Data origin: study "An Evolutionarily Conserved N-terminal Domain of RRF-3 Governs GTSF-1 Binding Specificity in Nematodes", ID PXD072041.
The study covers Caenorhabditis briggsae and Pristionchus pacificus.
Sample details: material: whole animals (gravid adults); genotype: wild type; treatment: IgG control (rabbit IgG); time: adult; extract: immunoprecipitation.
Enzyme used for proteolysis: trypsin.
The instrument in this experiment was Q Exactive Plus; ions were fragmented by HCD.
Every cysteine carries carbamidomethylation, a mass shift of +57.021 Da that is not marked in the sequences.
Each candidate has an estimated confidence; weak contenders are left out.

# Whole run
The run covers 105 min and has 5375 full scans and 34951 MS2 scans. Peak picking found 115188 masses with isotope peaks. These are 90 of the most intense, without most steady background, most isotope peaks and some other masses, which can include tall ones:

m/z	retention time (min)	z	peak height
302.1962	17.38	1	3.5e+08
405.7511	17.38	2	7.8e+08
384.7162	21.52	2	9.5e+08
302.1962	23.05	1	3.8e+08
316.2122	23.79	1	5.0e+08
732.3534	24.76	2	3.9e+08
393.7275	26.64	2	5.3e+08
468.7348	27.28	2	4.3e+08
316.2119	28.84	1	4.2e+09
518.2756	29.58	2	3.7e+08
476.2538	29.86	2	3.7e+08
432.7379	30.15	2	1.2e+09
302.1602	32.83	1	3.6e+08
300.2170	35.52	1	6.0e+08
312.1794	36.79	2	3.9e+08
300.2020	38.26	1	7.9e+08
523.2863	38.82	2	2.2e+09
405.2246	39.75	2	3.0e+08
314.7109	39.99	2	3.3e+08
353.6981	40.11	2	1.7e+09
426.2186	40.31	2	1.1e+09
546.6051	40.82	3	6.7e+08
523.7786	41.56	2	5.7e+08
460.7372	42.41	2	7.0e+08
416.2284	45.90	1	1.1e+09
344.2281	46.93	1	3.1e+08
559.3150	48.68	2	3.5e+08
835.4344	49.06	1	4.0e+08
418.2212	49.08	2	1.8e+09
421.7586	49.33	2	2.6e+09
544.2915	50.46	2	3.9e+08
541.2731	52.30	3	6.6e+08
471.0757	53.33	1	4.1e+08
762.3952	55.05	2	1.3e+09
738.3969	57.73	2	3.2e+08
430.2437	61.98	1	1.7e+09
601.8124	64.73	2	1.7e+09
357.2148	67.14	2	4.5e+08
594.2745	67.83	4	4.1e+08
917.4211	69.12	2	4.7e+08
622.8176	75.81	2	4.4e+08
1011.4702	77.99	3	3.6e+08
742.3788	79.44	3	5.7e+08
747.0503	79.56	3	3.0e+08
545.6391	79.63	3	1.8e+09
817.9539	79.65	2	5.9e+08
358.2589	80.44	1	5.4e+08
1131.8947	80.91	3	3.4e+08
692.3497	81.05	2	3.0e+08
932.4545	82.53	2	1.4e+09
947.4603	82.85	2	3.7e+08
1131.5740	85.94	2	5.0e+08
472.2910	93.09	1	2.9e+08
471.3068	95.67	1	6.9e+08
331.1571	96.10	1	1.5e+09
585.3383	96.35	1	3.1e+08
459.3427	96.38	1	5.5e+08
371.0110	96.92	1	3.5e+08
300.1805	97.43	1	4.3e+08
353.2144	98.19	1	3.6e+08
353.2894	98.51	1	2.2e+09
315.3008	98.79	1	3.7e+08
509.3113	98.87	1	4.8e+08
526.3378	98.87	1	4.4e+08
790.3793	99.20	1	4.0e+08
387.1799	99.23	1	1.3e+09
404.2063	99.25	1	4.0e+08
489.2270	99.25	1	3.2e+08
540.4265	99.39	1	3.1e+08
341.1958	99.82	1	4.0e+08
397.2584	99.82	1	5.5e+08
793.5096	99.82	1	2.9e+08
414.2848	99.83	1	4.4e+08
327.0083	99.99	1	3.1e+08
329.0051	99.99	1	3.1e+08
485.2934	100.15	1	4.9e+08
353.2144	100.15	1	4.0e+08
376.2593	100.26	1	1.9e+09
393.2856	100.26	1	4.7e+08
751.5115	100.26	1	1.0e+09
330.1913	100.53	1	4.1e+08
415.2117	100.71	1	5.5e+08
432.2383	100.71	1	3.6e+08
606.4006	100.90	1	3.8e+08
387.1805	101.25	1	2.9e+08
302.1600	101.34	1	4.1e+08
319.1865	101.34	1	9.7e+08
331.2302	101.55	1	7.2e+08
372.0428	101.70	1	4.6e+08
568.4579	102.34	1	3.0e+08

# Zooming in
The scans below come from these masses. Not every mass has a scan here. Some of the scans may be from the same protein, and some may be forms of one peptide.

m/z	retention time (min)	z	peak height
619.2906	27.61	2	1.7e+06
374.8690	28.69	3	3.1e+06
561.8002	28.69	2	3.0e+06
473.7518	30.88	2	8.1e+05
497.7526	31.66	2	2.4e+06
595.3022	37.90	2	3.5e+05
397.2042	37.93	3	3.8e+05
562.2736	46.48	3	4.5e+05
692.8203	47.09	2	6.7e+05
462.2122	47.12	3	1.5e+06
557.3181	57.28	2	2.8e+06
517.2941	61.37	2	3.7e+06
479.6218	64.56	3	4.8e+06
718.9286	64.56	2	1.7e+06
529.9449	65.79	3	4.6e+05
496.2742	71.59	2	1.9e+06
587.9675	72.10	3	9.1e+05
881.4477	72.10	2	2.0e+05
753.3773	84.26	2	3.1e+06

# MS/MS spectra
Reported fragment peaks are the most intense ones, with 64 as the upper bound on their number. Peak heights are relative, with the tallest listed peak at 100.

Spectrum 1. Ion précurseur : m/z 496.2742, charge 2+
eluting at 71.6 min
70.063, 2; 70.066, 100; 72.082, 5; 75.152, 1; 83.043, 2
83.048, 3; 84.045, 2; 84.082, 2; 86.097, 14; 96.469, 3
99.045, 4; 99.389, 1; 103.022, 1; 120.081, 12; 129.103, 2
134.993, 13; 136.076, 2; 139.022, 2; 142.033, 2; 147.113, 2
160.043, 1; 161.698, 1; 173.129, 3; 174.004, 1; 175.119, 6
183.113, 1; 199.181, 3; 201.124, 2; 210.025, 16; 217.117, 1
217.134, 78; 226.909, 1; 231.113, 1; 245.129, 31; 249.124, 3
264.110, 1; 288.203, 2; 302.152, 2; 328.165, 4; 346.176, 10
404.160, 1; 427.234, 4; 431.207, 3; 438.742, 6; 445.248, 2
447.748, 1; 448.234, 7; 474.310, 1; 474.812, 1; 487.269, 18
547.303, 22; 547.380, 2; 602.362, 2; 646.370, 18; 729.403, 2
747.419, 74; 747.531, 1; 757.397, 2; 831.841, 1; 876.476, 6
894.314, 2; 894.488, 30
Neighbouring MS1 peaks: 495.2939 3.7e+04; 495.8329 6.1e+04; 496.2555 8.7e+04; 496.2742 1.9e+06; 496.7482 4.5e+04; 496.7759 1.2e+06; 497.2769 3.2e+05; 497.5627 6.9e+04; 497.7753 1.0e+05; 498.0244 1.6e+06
Matched peaks:
y_1: 175.119
y_2: 288.203
y_3: 448.234
y_4: 547.303
y_5: 646.370
y_6: 747.419
y_7: 894.488
y_7^2+: 447.748
b_2: 245.129
b_3: 346.176
b_4: 445.248
y_3-NH3: 431.207
y_6-H2O: 729.403
y_7-H2O: 876.476
y_7-H2O^2+: 438.742
b_3-H2O: 328.165
b_4-H2O: 427.234
a_2: 217.134
precursor-H2O^2+: 487.269
internal TV-CO: 173.129
internal TV-H2O: 183.113
internal TV: 201.124
internal FT-H2O: 231.113
internal FT: 249.124
P immonium: 70.066
V immonium: 72.082
L/I immonium: 86.097
F immonium: 120.081
Sequence: PFTVVCIR
Reliability: 0.99
Next best: none close
Protein: Mtch-1 (WBGene00273759, A0A2A6B6X5, Pristionchus pacificus)

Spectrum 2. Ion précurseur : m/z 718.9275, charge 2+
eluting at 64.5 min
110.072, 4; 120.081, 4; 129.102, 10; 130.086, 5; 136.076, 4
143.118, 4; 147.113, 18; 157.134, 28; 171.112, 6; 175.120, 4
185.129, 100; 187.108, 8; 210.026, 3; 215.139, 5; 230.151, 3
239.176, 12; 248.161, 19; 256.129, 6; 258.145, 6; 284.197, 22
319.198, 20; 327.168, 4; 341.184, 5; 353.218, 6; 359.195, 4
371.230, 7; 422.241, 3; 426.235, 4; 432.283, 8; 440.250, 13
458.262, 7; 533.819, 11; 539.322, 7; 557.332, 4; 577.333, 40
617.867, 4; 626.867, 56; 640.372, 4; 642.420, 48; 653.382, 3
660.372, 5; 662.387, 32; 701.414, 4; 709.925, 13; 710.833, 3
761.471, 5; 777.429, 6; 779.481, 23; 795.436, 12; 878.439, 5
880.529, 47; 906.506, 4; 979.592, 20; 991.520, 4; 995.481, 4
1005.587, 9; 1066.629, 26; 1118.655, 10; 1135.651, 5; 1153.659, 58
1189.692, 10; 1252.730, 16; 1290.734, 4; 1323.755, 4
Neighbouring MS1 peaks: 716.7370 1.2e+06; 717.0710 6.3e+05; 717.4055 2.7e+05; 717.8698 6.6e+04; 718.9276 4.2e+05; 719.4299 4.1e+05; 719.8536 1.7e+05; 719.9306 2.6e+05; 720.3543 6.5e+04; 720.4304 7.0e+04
Matched peaks:
y_1: 147.113
y_2: 248.161
y_3: 319.198
y_4: 432.283
y_6: 642.420
y_7: 779.481
y_8: 880.529
y_9: 979.592
y_10: 1066.629
y_10^2+: 533.819
y_11: 1153.659
y_11^2+: 577.333
y_12: 1252.730
y_12^2+: 626.867
y_13: 1323.755
y_13^2+: 662.387
b_2: 185.129
b_3: 284.197
b_4: 371.230
b_5: 458.262
b_6: 557.332
b_8: 795.436
b_11: 1118.655
b_12: 1189.692
b_13: 1290.734
y_1-H2O: 129.102
y_1-NH3: 130.086
y_2-H2O: 230.151
y_7-H2O: 761.471
y_11-H2O: 1135.651
y_12-H2O^2+: 617.867
y_13-H2O^2+: 653.382
b_4-H2O: 353.218
b_5-H2O: 440.250
b_6-H2O: 539.322
b_7-H2O: 640.372
b_8-H2O: 777.429
a_2: 157.134
precursor-H2O^2+: 709.925
internal AV-CO: 143.118
internal AV: 171.112
internal VS: 187.108
internal AVS: 258.145
H immonium: 110.072
Sequence: IAVSSVTHPLLATK
Reliability: 0.99
Next best: none close
Protein: Mtch-1 (WBGene00273759, A0A2A6B6X5, Pristionchus pacificus)

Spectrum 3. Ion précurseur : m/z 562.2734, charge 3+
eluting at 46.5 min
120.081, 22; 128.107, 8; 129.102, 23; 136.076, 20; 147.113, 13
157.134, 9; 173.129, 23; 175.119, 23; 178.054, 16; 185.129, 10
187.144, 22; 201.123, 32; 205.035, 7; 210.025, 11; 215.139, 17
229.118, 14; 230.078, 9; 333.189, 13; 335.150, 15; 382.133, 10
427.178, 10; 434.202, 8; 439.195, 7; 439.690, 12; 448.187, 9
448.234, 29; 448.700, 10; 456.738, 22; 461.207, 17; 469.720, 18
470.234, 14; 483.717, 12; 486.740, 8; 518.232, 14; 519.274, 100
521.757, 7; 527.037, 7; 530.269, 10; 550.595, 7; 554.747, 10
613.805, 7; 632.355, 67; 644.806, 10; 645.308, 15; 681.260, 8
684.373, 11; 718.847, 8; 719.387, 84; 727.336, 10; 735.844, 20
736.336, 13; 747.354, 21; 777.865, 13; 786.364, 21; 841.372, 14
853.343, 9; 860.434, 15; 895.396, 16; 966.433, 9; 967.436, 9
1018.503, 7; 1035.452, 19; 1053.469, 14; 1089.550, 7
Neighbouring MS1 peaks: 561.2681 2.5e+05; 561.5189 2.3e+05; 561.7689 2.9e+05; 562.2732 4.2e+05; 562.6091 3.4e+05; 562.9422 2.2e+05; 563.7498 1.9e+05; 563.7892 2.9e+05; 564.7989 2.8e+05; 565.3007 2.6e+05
Matched peaks:
y_1: 175.119
y_2: 335.150
y_3: 448.234
y_4: 519.274
y_5: 632.355
y_6: 719.387
y_9: 1018.503
y_10: 1089.550
y_11^2+: 613.805
y_13^2+: 735.844
y_14^2+: 786.364
b_2: 215.139
b_8: 895.396
b_9: 966.433
b_9^2+: 483.717
b_10: 1053.469
y_13-NH3^2+: 727.336
b_8-H2O^2+: 439.195
b_8-NH3^2+: 439.690
b_10-H2O: 1035.452
b_10-H2O^2+: 518.232
a_2: 187.144
internal LA-CO: 157.134
internal SL-CO: 173.129
internal LA: 185.129
internal SL: 201.123
internal DEH: 382.133
b_9 13C: 967.436
Sequence: LTDEHANNASLALCR
Reliability: 0.99
Next best: none close
Protein: Transcription initiation factor IIE subunit alpha (WBGene00098594, A0A2A6CPC3, Pristionchus pacificus)

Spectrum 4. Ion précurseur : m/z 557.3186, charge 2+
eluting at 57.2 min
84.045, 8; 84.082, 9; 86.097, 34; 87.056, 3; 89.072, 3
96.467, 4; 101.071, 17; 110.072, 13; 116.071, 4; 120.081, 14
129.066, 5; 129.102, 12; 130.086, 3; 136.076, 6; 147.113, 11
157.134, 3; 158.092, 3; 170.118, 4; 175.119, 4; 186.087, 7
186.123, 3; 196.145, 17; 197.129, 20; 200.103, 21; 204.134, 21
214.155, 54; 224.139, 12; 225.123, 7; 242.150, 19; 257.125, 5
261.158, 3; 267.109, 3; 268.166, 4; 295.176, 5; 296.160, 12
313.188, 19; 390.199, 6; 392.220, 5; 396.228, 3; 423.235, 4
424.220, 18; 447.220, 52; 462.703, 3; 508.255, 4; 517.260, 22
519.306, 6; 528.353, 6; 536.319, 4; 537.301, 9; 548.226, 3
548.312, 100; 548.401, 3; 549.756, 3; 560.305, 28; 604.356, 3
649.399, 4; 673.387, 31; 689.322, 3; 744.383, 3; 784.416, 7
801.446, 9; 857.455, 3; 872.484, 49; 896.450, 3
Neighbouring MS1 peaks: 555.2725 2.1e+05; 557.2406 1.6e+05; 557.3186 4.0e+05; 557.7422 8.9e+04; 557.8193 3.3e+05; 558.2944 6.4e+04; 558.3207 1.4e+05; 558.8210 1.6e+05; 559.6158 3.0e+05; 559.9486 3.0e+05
Matched peaks:
y_1: 147.113
y_2: 204.134
y_4: 390.199
y_5: 447.220
y_6: 560.305
y_7: 673.387
y_8: 801.446
y_9: 872.484
b_2: 242.150
b_3: 313.188
y_1-H2O: 129.102
y_1-NH3: 130.086
y_2-H2O: 186.123
y_8-NH3: 784.416
y_8-H2O^2+: 392.220
b_2-H2O: 224.139
b_2-NH3: 225.123
b_3-H2O: 295.176
b_3-NH3: 296.160
b_4-H2O: 423.235
b_4-NH3: 424.220
b_5-H2O: 536.319
b_5-NH3: 537.301
b_6-H2O: 649.399
a_1: 101.071
a_2: 214.155
precursor-H2O^2+: 548.312
internal AQ: 200.103
E-H2O immonium: 84.045
K-NH3 immonium: 84.082
L/I immonium: 86.097
Sequence: QIAQLIGGEGK
Reliability: 0.99
Next best: none close
Protein: Mtch-1 (WBGene00273759, A0A2A6B6X5, Pristionchus pacificus)

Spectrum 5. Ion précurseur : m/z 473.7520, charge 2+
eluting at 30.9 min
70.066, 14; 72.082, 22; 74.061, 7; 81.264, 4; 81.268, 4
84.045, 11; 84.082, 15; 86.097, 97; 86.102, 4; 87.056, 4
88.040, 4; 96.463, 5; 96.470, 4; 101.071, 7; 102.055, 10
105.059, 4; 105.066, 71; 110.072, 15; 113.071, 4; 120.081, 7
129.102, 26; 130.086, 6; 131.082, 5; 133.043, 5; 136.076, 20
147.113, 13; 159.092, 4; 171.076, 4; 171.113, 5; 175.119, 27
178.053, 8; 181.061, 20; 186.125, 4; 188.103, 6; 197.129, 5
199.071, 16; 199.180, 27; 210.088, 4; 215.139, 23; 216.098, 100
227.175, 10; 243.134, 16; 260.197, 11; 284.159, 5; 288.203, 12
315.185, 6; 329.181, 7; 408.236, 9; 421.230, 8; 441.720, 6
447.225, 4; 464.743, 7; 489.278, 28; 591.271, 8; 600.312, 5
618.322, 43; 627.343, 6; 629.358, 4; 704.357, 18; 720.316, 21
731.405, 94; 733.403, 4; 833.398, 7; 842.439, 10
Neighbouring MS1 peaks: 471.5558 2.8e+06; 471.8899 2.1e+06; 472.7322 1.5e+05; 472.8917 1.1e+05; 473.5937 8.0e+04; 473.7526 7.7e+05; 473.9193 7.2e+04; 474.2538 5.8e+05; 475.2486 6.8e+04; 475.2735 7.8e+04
Matched peaks:
y_1: 175.119
y_2: 288.203
y_4: 489.278
y_5: 618.322
y_6: 731.405
b_2: 216.098
b_3: 329.181
y_5-H2O: 600.312
y_7-NH3: 842.439
y_7-H2O^2+: 421.230
b_2-NH3: 199.071
a_2: 188.103
precursor-H2O^2+: 464.743
internal LE-CO: 215.139
internal LE: 243.134
E-H2O immonium: 84.045
L/I immonium: 86.097
N immonium: 87.056
Q immonium: 101.071
E immonium: 102.055
Sequence: SQLESNIR
Reliability: 0.80
Next best: none close
Protein: beta-N-acetylhexosaminidase (WBGene00102065, A0A2A6CTD7, Pristionchus pacificus), if the peptide is right

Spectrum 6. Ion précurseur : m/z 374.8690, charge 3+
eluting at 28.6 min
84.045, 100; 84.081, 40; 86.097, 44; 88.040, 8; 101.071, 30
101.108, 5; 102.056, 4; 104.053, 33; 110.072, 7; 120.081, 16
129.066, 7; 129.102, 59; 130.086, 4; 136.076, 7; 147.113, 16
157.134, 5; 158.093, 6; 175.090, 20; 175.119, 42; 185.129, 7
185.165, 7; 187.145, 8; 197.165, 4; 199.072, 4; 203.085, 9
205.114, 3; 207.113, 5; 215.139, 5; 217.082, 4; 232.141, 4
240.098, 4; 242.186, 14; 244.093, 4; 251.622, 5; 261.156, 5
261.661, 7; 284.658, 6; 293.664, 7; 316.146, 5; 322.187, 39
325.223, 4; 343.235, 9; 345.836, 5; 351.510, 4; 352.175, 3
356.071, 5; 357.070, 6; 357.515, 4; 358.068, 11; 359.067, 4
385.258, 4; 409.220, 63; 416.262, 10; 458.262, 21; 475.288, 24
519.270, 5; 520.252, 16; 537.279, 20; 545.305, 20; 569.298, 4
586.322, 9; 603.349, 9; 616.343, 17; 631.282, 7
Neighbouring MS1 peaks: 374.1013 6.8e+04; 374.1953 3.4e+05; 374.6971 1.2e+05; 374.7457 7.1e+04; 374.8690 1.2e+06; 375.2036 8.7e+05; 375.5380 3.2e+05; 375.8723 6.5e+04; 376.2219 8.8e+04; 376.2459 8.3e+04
Matched peaks:
y_1: 175.119
y_2: 322.187
y_3: 409.220
y_3^2+: 205.114
y_4: 537.279
b_2: 242.186
b_3: 343.235
b_4: 458.262
b_5: 586.322
b_5^2+: 293.664
y_1-NH3: 158.093
y_4-H2O: 519.270
y_4-NH3: 520.252
b_3-H2O: 325.223
b_5-NH3: 569.298
b_5-H2O^2+: 284.658
a_1: 101.108
Q-NH3 immonium: 84.045
K-NH3 immonium: 84.081
L/I immonium: 86.097
D immonium: 88.040
Q immonium: 101.071
F immonium: 120.081
Sequence: KLTDQQSFR
Reliability: 0.99
Next best: none close
Protein: Mtch-1 (WBGene00273759, A0A2A6B6X5, Pristionchus pacificus)

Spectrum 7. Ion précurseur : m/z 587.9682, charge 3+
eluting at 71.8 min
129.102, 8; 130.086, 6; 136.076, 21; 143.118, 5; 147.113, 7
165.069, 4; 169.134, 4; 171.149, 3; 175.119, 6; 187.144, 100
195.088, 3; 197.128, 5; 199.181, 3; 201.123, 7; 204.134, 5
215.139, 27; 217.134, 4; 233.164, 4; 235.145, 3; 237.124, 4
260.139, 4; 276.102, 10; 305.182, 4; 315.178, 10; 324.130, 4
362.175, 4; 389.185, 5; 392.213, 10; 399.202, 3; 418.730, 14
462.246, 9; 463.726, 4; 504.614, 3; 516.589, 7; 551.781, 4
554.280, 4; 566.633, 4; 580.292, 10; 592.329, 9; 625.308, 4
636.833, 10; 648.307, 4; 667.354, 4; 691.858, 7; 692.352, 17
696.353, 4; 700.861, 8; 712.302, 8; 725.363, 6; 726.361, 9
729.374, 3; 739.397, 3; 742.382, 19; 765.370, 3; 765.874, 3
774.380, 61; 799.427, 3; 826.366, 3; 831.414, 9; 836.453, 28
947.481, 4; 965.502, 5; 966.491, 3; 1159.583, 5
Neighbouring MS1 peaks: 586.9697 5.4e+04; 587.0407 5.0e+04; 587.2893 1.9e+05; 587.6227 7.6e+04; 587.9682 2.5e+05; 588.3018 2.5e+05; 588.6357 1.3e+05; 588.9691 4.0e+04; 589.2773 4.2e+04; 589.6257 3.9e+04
Matched peaks:
y_1: 147.113
y_2: 204.134
y_3: 305.182
y_4: 392.213
y_6: 592.329
y_7: 739.397
y_8: 836.453
y_8^2+: 418.730
y_9: 965.502
y_10^2+: 551.781
y_11: 1159.583
y_11^2+: 580.292
y_12^2+: 636.833
y_13^2+: 700.861
y_14^2+: 774.380
y_14^3+: 516.589
y_15^3+: 554.280
b_2: 215.139
b_3: 362.175
b_7^2+: 399.202
b_8^2+: 463.726
y_1-H2O: 129.102
y_1-NH3: 130.086
y_9-H2O: 947.481
y_13-H2O^2+: 691.858
y_13-NH3^2+: 692.352
y_14-CH4SO^2+: 742.382
y_14-H2O^2+: 765.370
y_14-NH3^2+: 765.874
b_2-H2O: 197.128
a_2: 187.144
precursor-CH4SO^3+: 566.633
internal GH: 195.088
internal SL: 201.123
internal M[Oxidation]Q: 276.102
internal GHE: 324.130
internal LM[Oxidation]Q: 389.185
Sequence: TLM[Oxidation]QLGHEPFSLSTGK
Reliability: 0.99
Next best: none close
Protein: Mtch-1 (WBGene00273759, A0A2A6B6X5, Pristionchus pacificus)

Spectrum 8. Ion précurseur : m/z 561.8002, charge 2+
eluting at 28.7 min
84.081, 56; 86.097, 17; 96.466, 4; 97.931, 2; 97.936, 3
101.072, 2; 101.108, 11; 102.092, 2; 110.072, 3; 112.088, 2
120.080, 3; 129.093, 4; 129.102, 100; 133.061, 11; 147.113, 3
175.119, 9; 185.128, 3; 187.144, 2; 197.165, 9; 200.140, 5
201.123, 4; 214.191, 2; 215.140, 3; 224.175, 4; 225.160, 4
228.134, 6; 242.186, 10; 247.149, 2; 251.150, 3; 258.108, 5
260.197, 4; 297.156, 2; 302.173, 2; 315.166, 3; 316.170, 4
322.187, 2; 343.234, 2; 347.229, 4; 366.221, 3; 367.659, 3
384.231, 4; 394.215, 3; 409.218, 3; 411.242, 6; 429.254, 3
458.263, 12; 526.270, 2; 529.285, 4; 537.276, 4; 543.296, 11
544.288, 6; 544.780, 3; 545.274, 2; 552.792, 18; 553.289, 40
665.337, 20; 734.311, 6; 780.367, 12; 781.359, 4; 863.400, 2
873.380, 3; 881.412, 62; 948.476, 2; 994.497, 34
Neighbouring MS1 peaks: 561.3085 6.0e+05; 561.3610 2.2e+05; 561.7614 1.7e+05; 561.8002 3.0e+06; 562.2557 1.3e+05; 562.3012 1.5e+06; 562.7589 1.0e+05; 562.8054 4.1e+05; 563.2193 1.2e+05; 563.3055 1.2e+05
Same neutral mass as scan 6, in a different charge state and at about the same time. The peaks in common include scan 6's b_2, b_3, b_4, y_1, y_2, y_3 and y_4.
Matched peaks:
y_1: 175.119
y_2: 322.187
y_3: 409.218
y_4: 537.276
y_5: 665.337
y_6: 780.367
y_7: 881.412
y_8: 994.497
b_2: 242.186
b_3: 343.234
b_4: 458.263
b_8: 948.476
y_7-H2O: 863.400
b_2-H2O: 224.175
b_2-NH3: 225.160
a_1: 101.108
a_2: 214.191
precursor-H2O^2+: 552.792
precursor-NH3^2+: 553.289
internal LT-CO: 187.144
internal LT: 215.140
K-NH3 immonium: 84.081
L/I immonium: 86.097
Q immonium: 101.072
R-NH3 immonium: 112.088
F immonium: 120.080
Sequence: KLTDQQSFR
Reliability: 0.99
Next best: none close
Protein: Mtch-1 (WBGene00273759, A0A2A6B6X5, Pristionchus pacificus)

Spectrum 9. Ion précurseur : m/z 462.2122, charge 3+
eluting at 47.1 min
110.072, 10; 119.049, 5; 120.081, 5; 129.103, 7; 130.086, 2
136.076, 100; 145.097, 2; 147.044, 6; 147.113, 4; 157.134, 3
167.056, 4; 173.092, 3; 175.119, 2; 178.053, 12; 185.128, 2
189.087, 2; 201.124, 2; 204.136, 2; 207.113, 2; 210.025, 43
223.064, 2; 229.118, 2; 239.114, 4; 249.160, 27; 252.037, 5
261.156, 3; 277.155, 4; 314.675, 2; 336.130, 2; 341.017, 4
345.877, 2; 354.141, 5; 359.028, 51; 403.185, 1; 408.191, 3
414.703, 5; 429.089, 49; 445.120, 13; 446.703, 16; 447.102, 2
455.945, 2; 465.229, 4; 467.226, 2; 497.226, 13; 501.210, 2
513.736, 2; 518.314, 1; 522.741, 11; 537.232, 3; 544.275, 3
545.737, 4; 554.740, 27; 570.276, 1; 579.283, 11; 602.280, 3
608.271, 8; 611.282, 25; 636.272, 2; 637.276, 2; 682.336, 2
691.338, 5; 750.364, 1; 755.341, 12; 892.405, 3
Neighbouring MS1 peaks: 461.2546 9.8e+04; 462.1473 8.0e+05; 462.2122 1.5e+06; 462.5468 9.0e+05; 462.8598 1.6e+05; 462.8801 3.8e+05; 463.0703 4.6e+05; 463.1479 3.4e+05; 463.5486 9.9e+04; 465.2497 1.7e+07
Matched peaks:
y_1: 147.113
y_2: 204.136
y_3: 261.156
y_4: 408.191
y_5: 537.232
y_6: 608.271
y_7: 755.341
y_8: 892.405
y_8^2+: 446.703
y_9^2+: 497.226
y_10^2+: 554.740
y_11^2+: 611.282
b_2: 277.155
y_1-H2O: 129.103
y_1-NH3: 130.086
y_6-CH4SO: 544.275
y_7-CH4SO: 691.338
y_8-CH4SO^2+: 414.703
y_9-CH4SO^2+: 465.229
y_10-CH4SO^2+: 522.741
y_10-H2O^2+: 545.737
y_11-CH4SO^2+: 579.283
y_11-H2O^2+: 602.280
a_2: 249.160
internal LD-CO: 201.124
internal LD: 229.118
internal TH: 239.114
internal DTH-H2O: 336.130
internal DTH: 354.141
internal LDTH: 467.226
internal DTHF: 501.210
H immonium: 110.072
F immonium: 120.081
Y immonium: 136.076
Sequence: YLDTHFAEM[Oxidation]GGK
Reliability: 0.99
Next best: none close
Protein: Mtch-1 (WBGene00273759, A0A2A6B6X5, Pristionchus pacificus)

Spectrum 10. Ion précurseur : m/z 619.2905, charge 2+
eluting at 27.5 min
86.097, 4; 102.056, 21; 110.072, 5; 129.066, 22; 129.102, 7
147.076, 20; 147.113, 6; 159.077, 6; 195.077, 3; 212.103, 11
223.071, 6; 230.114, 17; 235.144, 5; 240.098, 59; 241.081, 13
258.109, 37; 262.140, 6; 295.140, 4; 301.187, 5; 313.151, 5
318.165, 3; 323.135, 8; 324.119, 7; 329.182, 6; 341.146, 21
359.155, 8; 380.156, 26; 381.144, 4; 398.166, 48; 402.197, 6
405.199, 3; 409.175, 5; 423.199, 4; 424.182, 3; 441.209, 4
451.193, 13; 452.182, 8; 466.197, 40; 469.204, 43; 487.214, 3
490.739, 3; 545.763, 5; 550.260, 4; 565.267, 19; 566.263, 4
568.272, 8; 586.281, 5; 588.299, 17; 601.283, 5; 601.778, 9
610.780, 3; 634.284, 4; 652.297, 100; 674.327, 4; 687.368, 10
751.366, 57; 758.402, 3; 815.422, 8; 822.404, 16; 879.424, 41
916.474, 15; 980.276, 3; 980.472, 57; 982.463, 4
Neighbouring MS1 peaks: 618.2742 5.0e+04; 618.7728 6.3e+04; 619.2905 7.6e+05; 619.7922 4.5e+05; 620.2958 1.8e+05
Matched peaks:
y_1: 147.113
y_2: 262.140
y_3: 409.175
y_4: 466.197
y_5: 565.267
y_6: 652.297
y_7: 751.366
y_8: 822.404
y_9: 879.424
y_10: 980.472
y_10^2+: 490.739
b_2: 258.109
b_3: 359.155
b_5: 487.214
b_6: 586.281
y_1-H2O: 129.102
y_4-CH4SO: 402.197
y_6-CH4SO: 588.299
y_6-H2O: 634.284
y_7-CH4SO: 687.368
y_8-CH4SO: 758.402
y_9-CH4SO: 815.422
y_10-CH4SO: 916.474
y_11-H2O^2+: 545.763
b_2-H2O: 240.098
b_2-NH3: 241.081
b_3-H2O: 341.146
b_4-H2O: 398.166
b_5-H2O: 469.204
b_6-H2O: 568.272
a_1: 102.056
a_2: 230.114
precursor-NH3^2+: 610.780
internal GA: 129.066
internal TG: 159.077
internal TGAV: 329.182
Sequence: EQTGAVSVGM[Oxidation]DK
Reliability: 0.99
Next best: none close
Protein: Mtch-1 (WBGene00273759, A0A2A6B6X5, Pristionchus pacificus)

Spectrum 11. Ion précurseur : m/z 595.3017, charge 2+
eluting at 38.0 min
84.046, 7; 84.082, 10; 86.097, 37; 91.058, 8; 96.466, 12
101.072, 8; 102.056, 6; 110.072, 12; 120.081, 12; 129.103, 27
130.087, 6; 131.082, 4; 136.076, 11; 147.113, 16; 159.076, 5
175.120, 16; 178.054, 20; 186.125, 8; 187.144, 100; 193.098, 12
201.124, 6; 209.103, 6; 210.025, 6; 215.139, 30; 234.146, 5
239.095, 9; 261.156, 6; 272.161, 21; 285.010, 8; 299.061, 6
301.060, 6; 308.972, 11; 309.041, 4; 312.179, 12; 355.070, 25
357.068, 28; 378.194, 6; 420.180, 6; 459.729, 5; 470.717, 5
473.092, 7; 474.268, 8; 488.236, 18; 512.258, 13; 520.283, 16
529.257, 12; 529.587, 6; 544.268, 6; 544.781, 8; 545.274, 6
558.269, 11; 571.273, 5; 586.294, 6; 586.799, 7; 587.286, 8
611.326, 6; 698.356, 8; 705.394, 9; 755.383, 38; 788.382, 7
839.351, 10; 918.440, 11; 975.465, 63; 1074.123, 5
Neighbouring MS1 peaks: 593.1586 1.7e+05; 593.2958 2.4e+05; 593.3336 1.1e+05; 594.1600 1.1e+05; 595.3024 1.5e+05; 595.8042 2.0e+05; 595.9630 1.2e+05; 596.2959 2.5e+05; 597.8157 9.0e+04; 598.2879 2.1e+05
Matched peaks:
y_1: 175.120
y_2: 312.179
y_4: 512.258
y_5: 611.326
y_6: 698.356
y_7: 755.383
y_7^2+: 378.194
y_8: 918.440
y_8^2+: 459.729
y_9: 975.465
y_9^2+: 488.236
y_10^2+: 544.781
b_2: 215.139
b_3: 272.161
a_2: 187.144
precursor-H2O^2+: 586.294
E-H2O immonium: 84.046
L/I immonium: 86.097
E immonium: 102.056
H immonium: 110.072
Y immonium: 136.076
precursor-H2O^2+ 13C: 586.799
Sequence: TLGYGSVAEHR
Reliability: 0.99
Next best: none close
Protein: Transcription initiation factor IIE subunit alpha (WBGene00098594, A0A2A6CPC3, Pristionchus pacificus)

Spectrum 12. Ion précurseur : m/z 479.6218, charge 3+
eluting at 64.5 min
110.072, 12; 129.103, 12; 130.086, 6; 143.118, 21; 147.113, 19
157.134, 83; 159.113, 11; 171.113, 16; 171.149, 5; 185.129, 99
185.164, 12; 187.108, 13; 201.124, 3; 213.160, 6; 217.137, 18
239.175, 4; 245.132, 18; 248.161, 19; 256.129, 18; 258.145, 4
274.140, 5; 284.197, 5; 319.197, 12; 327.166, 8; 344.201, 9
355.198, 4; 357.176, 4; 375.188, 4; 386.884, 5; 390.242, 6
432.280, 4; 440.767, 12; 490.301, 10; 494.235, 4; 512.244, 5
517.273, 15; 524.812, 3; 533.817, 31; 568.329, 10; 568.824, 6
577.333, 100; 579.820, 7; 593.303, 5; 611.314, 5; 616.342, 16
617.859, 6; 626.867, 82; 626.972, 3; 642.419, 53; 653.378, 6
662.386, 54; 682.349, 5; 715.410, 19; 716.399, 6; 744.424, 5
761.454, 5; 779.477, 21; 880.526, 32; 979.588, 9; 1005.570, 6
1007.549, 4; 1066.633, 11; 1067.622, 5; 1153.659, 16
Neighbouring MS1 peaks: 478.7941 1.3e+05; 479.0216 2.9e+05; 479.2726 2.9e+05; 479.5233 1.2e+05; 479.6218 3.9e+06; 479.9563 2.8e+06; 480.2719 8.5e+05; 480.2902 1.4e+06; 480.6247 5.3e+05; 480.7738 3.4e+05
Same neutral mass as scan 2, at another charge and at about the same time. The peaks in common include that scan's y_8, y_9, y_10, y_10^2+, y_11, y_11^2+, y_12^2+ and y_13^2+.
Matched peaks:
y_1: 147.113
y_2: 248.161
y_3: 319.197
y_4: 432.280
y_6: 642.419
y_7: 779.477
y_7^2+: 390.242
y_8: 880.526
y_8^2+: 440.767
y_9: 979.588
y_9^2+: 490.301
y_10: 1066.633
y_10^2+: 533.817
y_11: 1153.659
y_11^2+: 577.333
y_12^2+: 626.867
y_13^2+: 662.386
b_2: 185.129
b_3: 284.197
b_10: 1005.570
y_1-H2O: 129.103
y_1-NH3: 130.086
y_10-H2O^2+: 524.812
y_11-H2O^2+: 568.329
y_11-NH3^2+: 568.824
y_12-H2O^2+: 617.859
y_13-H2O^2+: 653.378
a_2: 157.134
internal AV-CO: 143.118
internal VS-CO: 159.113
internal AV: 171.113
internal VS: 187.108
internal VT: 201.124
internal VSS-H2O: 256.129
internal AVS: 258.145
internal VSS: 274.140
internal SSVT: 375.188
H immonium: 110.072
Sequence: IAVSSVTHPLLATK
Reliability: 0.99
Next best: none close
Protein: Mtch-1 (WBGene00273759, A0A2A6B6X5, Pristionchus pacificus)

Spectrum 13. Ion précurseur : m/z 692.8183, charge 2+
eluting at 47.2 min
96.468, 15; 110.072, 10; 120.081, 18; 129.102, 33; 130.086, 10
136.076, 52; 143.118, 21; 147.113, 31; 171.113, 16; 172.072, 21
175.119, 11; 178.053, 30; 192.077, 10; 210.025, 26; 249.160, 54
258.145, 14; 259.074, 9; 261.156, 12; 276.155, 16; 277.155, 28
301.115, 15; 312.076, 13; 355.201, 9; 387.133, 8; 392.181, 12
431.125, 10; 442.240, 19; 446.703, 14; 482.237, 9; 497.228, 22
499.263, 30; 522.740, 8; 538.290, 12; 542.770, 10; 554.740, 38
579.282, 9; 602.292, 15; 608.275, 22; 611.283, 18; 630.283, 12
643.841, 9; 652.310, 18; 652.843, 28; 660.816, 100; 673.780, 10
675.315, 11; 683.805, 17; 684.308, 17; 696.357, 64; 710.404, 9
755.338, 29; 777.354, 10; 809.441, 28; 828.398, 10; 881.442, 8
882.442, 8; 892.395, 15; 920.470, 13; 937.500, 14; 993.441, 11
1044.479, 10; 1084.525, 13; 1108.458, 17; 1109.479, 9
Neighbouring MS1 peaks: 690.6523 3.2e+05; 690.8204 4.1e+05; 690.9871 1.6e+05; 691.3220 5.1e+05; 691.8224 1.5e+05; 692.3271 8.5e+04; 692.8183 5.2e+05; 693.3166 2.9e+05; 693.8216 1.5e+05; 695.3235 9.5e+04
Same neutral mass as scan 9, in a different charge state and at about the same time. The peaks in common include that scan's y_3, y_6, y_7, y_8, y_8^2+, y_9^2+, y_10^2+ and y_11^2+.
Matched peaks:
y_1: 147.113
y_3: 261.156
y_6: 608.275
y_7: 755.338
y_8: 892.395
y_8^2+: 446.703
y_9: 993.441
y_9^2+: 497.228
y_10: 1108.458
y_10^2+: 554.740
y_11^2+: 611.283
b_2: 277.155
b_3: 392.181
b_5: 630.283
b_6: 777.354
y_1-H2O: 129.102
y_1-NH3: 130.086
y_8-CH4SO: 828.398
y_10-CH4SO: 1044.479
y_10-CH4SO^2+: 522.740
y_11-CH4SO^2+: 579.282
a_2: 249.160
a_5: 602.292
precursor-CH4SO^2+: 660.816
precursor-H2O^2+: 683.805
precursor-NH3^2+: 684.308
H immonium: 110.072
F immonium: 120.081
Y immonium: 136.076
Sequence: YLDTHFAEM[Oxidation]GGK
Reliability: 0.90
Next best: none close
Protein: Mtch-1 (WBGene00273759, A0A2A6B6X5, Pristionchus pacificus)

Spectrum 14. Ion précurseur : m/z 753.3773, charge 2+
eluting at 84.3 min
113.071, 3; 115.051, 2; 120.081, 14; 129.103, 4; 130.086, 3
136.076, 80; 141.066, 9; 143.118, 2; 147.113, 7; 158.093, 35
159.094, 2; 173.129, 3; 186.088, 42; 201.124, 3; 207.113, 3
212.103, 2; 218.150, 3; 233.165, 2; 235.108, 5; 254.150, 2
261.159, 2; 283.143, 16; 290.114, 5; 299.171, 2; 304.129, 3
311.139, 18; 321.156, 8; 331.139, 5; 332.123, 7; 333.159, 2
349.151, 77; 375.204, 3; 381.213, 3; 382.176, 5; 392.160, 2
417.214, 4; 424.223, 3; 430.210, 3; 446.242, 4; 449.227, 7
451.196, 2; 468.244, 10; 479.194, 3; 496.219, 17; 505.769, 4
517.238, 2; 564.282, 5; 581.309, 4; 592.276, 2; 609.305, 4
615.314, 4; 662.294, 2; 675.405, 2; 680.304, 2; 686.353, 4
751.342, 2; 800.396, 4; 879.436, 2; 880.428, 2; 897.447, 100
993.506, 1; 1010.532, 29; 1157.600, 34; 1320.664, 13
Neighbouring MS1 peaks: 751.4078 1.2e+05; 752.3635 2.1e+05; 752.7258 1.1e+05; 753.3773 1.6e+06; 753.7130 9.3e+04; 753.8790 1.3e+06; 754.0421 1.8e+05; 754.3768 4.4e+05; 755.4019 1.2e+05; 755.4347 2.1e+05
Matched peaks:
y_1: 147.113
y_2: 218.150
y_3: 381.213
y_4: 468.244
y_5: 615.314
y_6: 686.353
y_7: 800.396
y_8: 897.447
y_8^2+: 449.227
y_9: 1010.532
y_9^2+: 505.769
y_10: 1157.600
y_11: 1320.664
b_2: 186.088
b_3: 349.151
b_4: 496.219
b_5: 609.305
y_1-H2O: 129.103
y_1-NH3: 130.086
y_2-NH3: 201.124
y_8-H2O: 879.436
y_8-NH3: 880.428
y_9-NH3: 993.506
b_3-H2O: 331.139
b_3-NH3: 332.123
b_4-NH3: 479.194
b_5-NH3: 592.276
a_2: 158.093
a_3: 321.156
a_5: 581.309
internal AY-CO: 207.113
internal PN: 212.103
internal FL-CO: 233.165
internal AY: 235.108
internal FL: 261.159
internal YF-CO: 283.143
internal YF: 311.139
internal AYF: 382.176
internal YFL: 424.223
internal PNAF: 430.210
internal PNAFS: 517.238
internal PNAFSY: 680.304
F immonium: 120.081
Y immonium: 136.076
a_2 13C: 159.094
Sequence: NAYFLPNAFSYAK
Reliability: 0.99
Next best: none close
Protein: Mtch-1 (WBGene00273759, A0A2A6B6X5, Pristionchus pacificus)

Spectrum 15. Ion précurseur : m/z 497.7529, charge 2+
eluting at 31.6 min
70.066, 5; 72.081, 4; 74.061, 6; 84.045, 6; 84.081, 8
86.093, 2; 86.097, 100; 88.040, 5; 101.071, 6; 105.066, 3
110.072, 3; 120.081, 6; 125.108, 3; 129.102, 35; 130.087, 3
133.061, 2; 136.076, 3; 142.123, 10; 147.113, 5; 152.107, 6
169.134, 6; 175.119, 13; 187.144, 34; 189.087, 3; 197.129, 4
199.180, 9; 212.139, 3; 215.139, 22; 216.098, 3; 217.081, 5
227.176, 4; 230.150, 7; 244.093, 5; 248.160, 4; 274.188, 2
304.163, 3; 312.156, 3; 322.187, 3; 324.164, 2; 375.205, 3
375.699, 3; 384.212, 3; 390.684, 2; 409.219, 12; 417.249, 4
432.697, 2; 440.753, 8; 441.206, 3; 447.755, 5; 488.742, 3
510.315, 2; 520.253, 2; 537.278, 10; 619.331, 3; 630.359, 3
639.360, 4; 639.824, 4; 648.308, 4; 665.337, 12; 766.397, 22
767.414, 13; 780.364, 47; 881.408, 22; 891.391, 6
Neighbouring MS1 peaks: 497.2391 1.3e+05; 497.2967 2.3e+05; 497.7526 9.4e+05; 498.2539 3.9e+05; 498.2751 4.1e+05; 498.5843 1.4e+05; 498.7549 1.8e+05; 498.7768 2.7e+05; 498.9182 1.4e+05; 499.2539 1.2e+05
Against scan 6, the neutral mass is about 128.09 Da lighter. Recurring here: that scan's y_1, y_2, y_3 and y_4. Moved by the same mass: that scan's b_3 to 215.139 (b_2 here).
Matched peaks:
y_1: 175.119
y_2: 322.187
y_3: 409.219
y_4: 537.278
y_5: 665.337
y_6: 780.364
y_6^2+: 390.684
y_7: 881.408
y_7^2+: 441.206
b_2: 215.139
y_4-NH3: 520.253
y_5-NH3: 648.308
y_5-H2O^2+: 324.164
y_7-NH3^2+: 432.697
b_2-H2O: 197.129
b_3-H2O: 312.156
a_2: 187.144
precursor-H2O^2+: 488.742
internal TD-CO: 189.087
internal QS: 216.098
internal TD: 217.081
internal DQ: 244.093
T immonium: 74.061
Q-NH3 immonium: 84.045
L/I immonium: 86.097
D immonium: 88.040
Q immonium: 101.071
F immonium: 120.081
Sequence: LTDQQSFR
Reliability: 0.99
Next best: none close
Protein: Mtch-1 (WBGene00273759, A0A2A6B6X5, Pristionchus pacificus)

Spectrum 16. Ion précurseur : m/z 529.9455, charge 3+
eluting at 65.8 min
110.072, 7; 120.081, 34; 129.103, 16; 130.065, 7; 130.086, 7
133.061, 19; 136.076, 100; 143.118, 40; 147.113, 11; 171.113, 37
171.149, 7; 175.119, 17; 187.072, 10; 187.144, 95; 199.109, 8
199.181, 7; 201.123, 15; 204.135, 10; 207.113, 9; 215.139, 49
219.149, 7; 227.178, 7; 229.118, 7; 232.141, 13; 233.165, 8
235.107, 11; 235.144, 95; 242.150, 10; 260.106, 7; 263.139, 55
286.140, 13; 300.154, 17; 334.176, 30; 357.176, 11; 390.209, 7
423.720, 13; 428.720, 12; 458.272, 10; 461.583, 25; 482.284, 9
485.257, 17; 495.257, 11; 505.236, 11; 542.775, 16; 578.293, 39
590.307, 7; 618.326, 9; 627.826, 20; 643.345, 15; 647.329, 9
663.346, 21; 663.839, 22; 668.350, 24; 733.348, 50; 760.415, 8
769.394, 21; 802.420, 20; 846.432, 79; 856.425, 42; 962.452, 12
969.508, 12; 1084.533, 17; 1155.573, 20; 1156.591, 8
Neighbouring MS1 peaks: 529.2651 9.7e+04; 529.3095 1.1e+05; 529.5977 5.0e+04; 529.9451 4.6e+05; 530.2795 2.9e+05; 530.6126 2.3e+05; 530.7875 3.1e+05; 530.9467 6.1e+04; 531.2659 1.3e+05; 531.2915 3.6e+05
Matched peaks:
y_1: 175.119
y_2: 232.141
y_4: 482.284
y_6: 668.350
y_7: 769.394
y_8: 856.425
y_8^2+: 428.720
y_9: 969.508
y_9^2+: 485.257
y_10: 1084.533
y_10^2+: 542.775
y_11: 1155.573
y_11^2+: 578.293
y_12^2+: 627.826
y_13^2+: 663.346
b_2: 263.139
b_3: 334.176
a_2: 235.144
internal AV-CO: 143.118
internal AV: 171.113
internal AD: 187.072
internal LS: 201.123
internal YA-CO: 207.113
internal DL: 229.118
internal YA: 235.107
internal AVA: 242.150
internal VAD: 286.140
internal ADL: 300.154
internal AVAD: 357.176
H immonium: 110.072
Y immonium: 136.076
Sequence: VYAVADLSTGEHLGR
Reliability: 0.99
Next best: none close
Protein: Transcription initiation factor IIE subunit alpha (WBGene00098594, A0A2A6CPC3, Pristionchus pacificus)
Probably mixed in: TLLDIDNTR, charge 2, m/z 530.79; its peaks: b_2 215.139, y_3 390.209, y_4 505.236, y_6 733.348, y_7 846.432

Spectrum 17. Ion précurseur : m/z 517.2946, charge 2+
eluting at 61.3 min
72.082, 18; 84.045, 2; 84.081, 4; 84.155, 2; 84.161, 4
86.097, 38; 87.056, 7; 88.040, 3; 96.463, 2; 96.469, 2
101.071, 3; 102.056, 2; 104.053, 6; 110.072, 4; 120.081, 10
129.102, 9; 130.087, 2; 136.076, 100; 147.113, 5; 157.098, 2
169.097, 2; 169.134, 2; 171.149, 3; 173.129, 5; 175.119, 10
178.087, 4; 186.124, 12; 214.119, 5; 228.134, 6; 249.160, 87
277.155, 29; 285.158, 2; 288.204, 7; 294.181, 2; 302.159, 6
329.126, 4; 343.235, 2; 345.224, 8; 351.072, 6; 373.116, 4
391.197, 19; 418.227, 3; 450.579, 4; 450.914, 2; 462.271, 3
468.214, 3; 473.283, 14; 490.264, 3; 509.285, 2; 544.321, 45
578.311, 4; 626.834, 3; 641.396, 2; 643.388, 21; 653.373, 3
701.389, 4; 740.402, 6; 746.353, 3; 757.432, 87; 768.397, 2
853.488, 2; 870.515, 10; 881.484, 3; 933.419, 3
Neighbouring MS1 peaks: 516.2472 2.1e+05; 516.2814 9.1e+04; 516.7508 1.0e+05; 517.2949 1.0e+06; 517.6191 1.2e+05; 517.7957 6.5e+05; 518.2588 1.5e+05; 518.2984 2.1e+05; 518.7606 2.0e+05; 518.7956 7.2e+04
Matched peaks:
y_1: 175.119
y_2: 288.204
y_3: 345.224
y_4: 473.283
y_5: 544.321
y_6: 643.388
y_7: 757.432
y_8: 870.515
b_2: 277.155
b_3: 391.197
b_4: 490.264
y_7-NH3: 740.402
y_8-NH3: 853.488
a_2: 249.160
a_4: 462.271
internal NV-CO: 186.124
internal NV: 214.119
internal LN: 228.134
internal NVA: 285.158
V immonium: 72.082
Q-NH3 immonium: 84.045
L/I immonium: 86.097
N immonium: 87.056
Q immonium: 101.071
Y immonium: 136.076
Sequence: YLNVAQGLR
Reliability: 0.99
Next best: none close
Protein: Mtch-1 (WBGene00273759, A0A2A6B6X5, Pristionchus pacificus)

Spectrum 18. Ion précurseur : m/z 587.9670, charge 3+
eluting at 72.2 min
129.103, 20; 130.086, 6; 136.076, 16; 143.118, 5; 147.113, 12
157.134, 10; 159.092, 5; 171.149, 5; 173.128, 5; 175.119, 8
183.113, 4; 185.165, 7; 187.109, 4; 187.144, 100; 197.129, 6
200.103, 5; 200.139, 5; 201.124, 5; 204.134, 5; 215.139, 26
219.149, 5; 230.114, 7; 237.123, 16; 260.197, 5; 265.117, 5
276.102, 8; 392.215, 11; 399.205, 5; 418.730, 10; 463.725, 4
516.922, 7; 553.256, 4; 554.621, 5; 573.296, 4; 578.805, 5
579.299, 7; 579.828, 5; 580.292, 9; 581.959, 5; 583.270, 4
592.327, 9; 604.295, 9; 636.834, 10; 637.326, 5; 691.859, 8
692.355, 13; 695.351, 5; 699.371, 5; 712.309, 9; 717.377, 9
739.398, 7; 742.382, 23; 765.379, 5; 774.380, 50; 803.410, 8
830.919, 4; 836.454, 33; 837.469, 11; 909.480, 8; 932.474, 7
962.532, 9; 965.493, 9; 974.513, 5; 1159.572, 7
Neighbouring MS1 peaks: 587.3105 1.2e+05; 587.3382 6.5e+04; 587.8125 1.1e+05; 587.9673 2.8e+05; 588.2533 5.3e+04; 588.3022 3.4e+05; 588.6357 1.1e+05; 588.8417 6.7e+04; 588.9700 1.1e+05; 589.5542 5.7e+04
The same precursor as scan 7 and at about the same time. Shared peaks include that scan's y_7, y_8, y_8^2+, y_9, y_11, y_11^2+, y_12^2+ and y_14^2+.
Matched peaks:
y_1: 147.113
y_2: 204.134
y_4: 392.215
y_6: 592.327
y_7: 739.398
y_8: 836.454
y_8^2+: 418.730
y_9: 965.493
y_11: 1159.572
y_11^2+: 580.292
y_12^2+: 636.834
y_14^2+: 774.380
y_15^2+: 830.919
b_2: 215.139
b_7^2+: 399.205
b_8^2+: 463.725
y_1-H2O: 129.103
y_1-NH3: 130.086
y_2-NH3: 187.109
y_13-H2O^2+: 691.859
y_13-NH3^2+: 692.355
y_14-CH4SO^2+: 742.382
y_14-H2O^2+: 765.379
b_2-H2O: 197.129
a_2: 187.144
precursor-H2O^3+: 581.959
internal SL-CO: 173.128
internal SL-H2O: 183.113
internal SL: 201.124
internal M[Oxidation]Q: 276.102
Sequence: TLM[Oxidation]QLGHEPFSLSTGK
Reliability: 0.99
Next best: none close
Protein: Mtch-1 (WBGene00273759, A0A2A6B6X5, Pristionchus pacificus)

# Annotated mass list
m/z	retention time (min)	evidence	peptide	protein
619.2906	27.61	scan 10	EQTGAVSVGM[Oxidation]DK	Mtch-1 (A0A2A6B6X5)
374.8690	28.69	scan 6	KLTDQQSFR	Mtch-1 (A0A2A6B6X5)
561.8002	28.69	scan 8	KLTDQQSFR	Mtch-1 (A0A2A6B6X5)
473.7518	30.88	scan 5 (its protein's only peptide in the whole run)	SQLESNIR (uncertain)	beta-N-acetylhexosaminidase (A0A2A6CTD7), if the peptide is right (rests on one peptide)
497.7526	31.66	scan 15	LTDQQSFR	Mtch-1 (A0A2A6B6X5)
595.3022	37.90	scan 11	TLGYGSVAEHR	Transcription initiation factor IIE subunit alpha (A0A2A6CPC3)
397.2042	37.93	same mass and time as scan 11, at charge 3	TLGYGSVAEHR	Transcription initiation factor IIE subunit alpha (A0A2A6CPC3)
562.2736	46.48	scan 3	LTDEHANNASLALCR	Transcription initiation factor IIE subunit alpha (A0A2A6CPC3)
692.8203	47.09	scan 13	YLDTHFAEM[Oxidation]GGK	Mtch-1 (A0A2A6B6X5)
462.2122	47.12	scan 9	YLDTHFAEM[Oxidation]GGK	Mtch-1 (A0A2A6B6X5)
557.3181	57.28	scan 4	QIAQLIGGEGK	Mtch-1 (A0A2A6B6X5)
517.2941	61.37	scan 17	YLNVAQGLR	Mtch-1 (A0A2A6B6X5)
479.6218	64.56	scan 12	IAVSSVTHPLLATK	Mtch-1 (A0A2A6B6X5)
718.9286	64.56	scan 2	IAVSSVTHPLLATK	Mtch-1 (A0A2A6B6X5)
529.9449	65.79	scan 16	VYAVADLSTGEHLGR	Transcription initiation factor IIE subunit alpha (A0A2A6CPC3)
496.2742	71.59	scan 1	PFTVVCIR	Mtch-1 (A0A2A6B6X5)
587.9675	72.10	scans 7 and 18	TLM[Oxidation]QLGHEPFSLSTGK	Mtch-1 (A0A2A6B6X5)
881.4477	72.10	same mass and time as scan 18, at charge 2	TLM[Oxidation]QLGHEPFSLSTGK	Mtch-1 (A0A2A6B6X5)
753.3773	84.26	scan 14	NAYFLPNAFSYAK	Mtch-1 (A0A2A6B6X5)

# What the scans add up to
- Scans 1, 2, 4, 6, 7, 8, 9, 10, 12, 13, 14, 15, 17 and 18: 10 peptides of Mtch-1 (WBGene00273759, A0A2A6B6X5, Pristionchus pacificus). These scans cover residues 36-65, 73-85, 122-133, 143-151, 173-200 and 330-341 of its 351 residues.
- Scans 3, 11 and 16: 3 peptides of Transcription initiation factor IIE subunit alpha (WBGene00098594, A0A2A6CPC3, Pristionchus pacificus). These scans cover residues 353-363, 476-490 and 614-628 of its 1245 residues.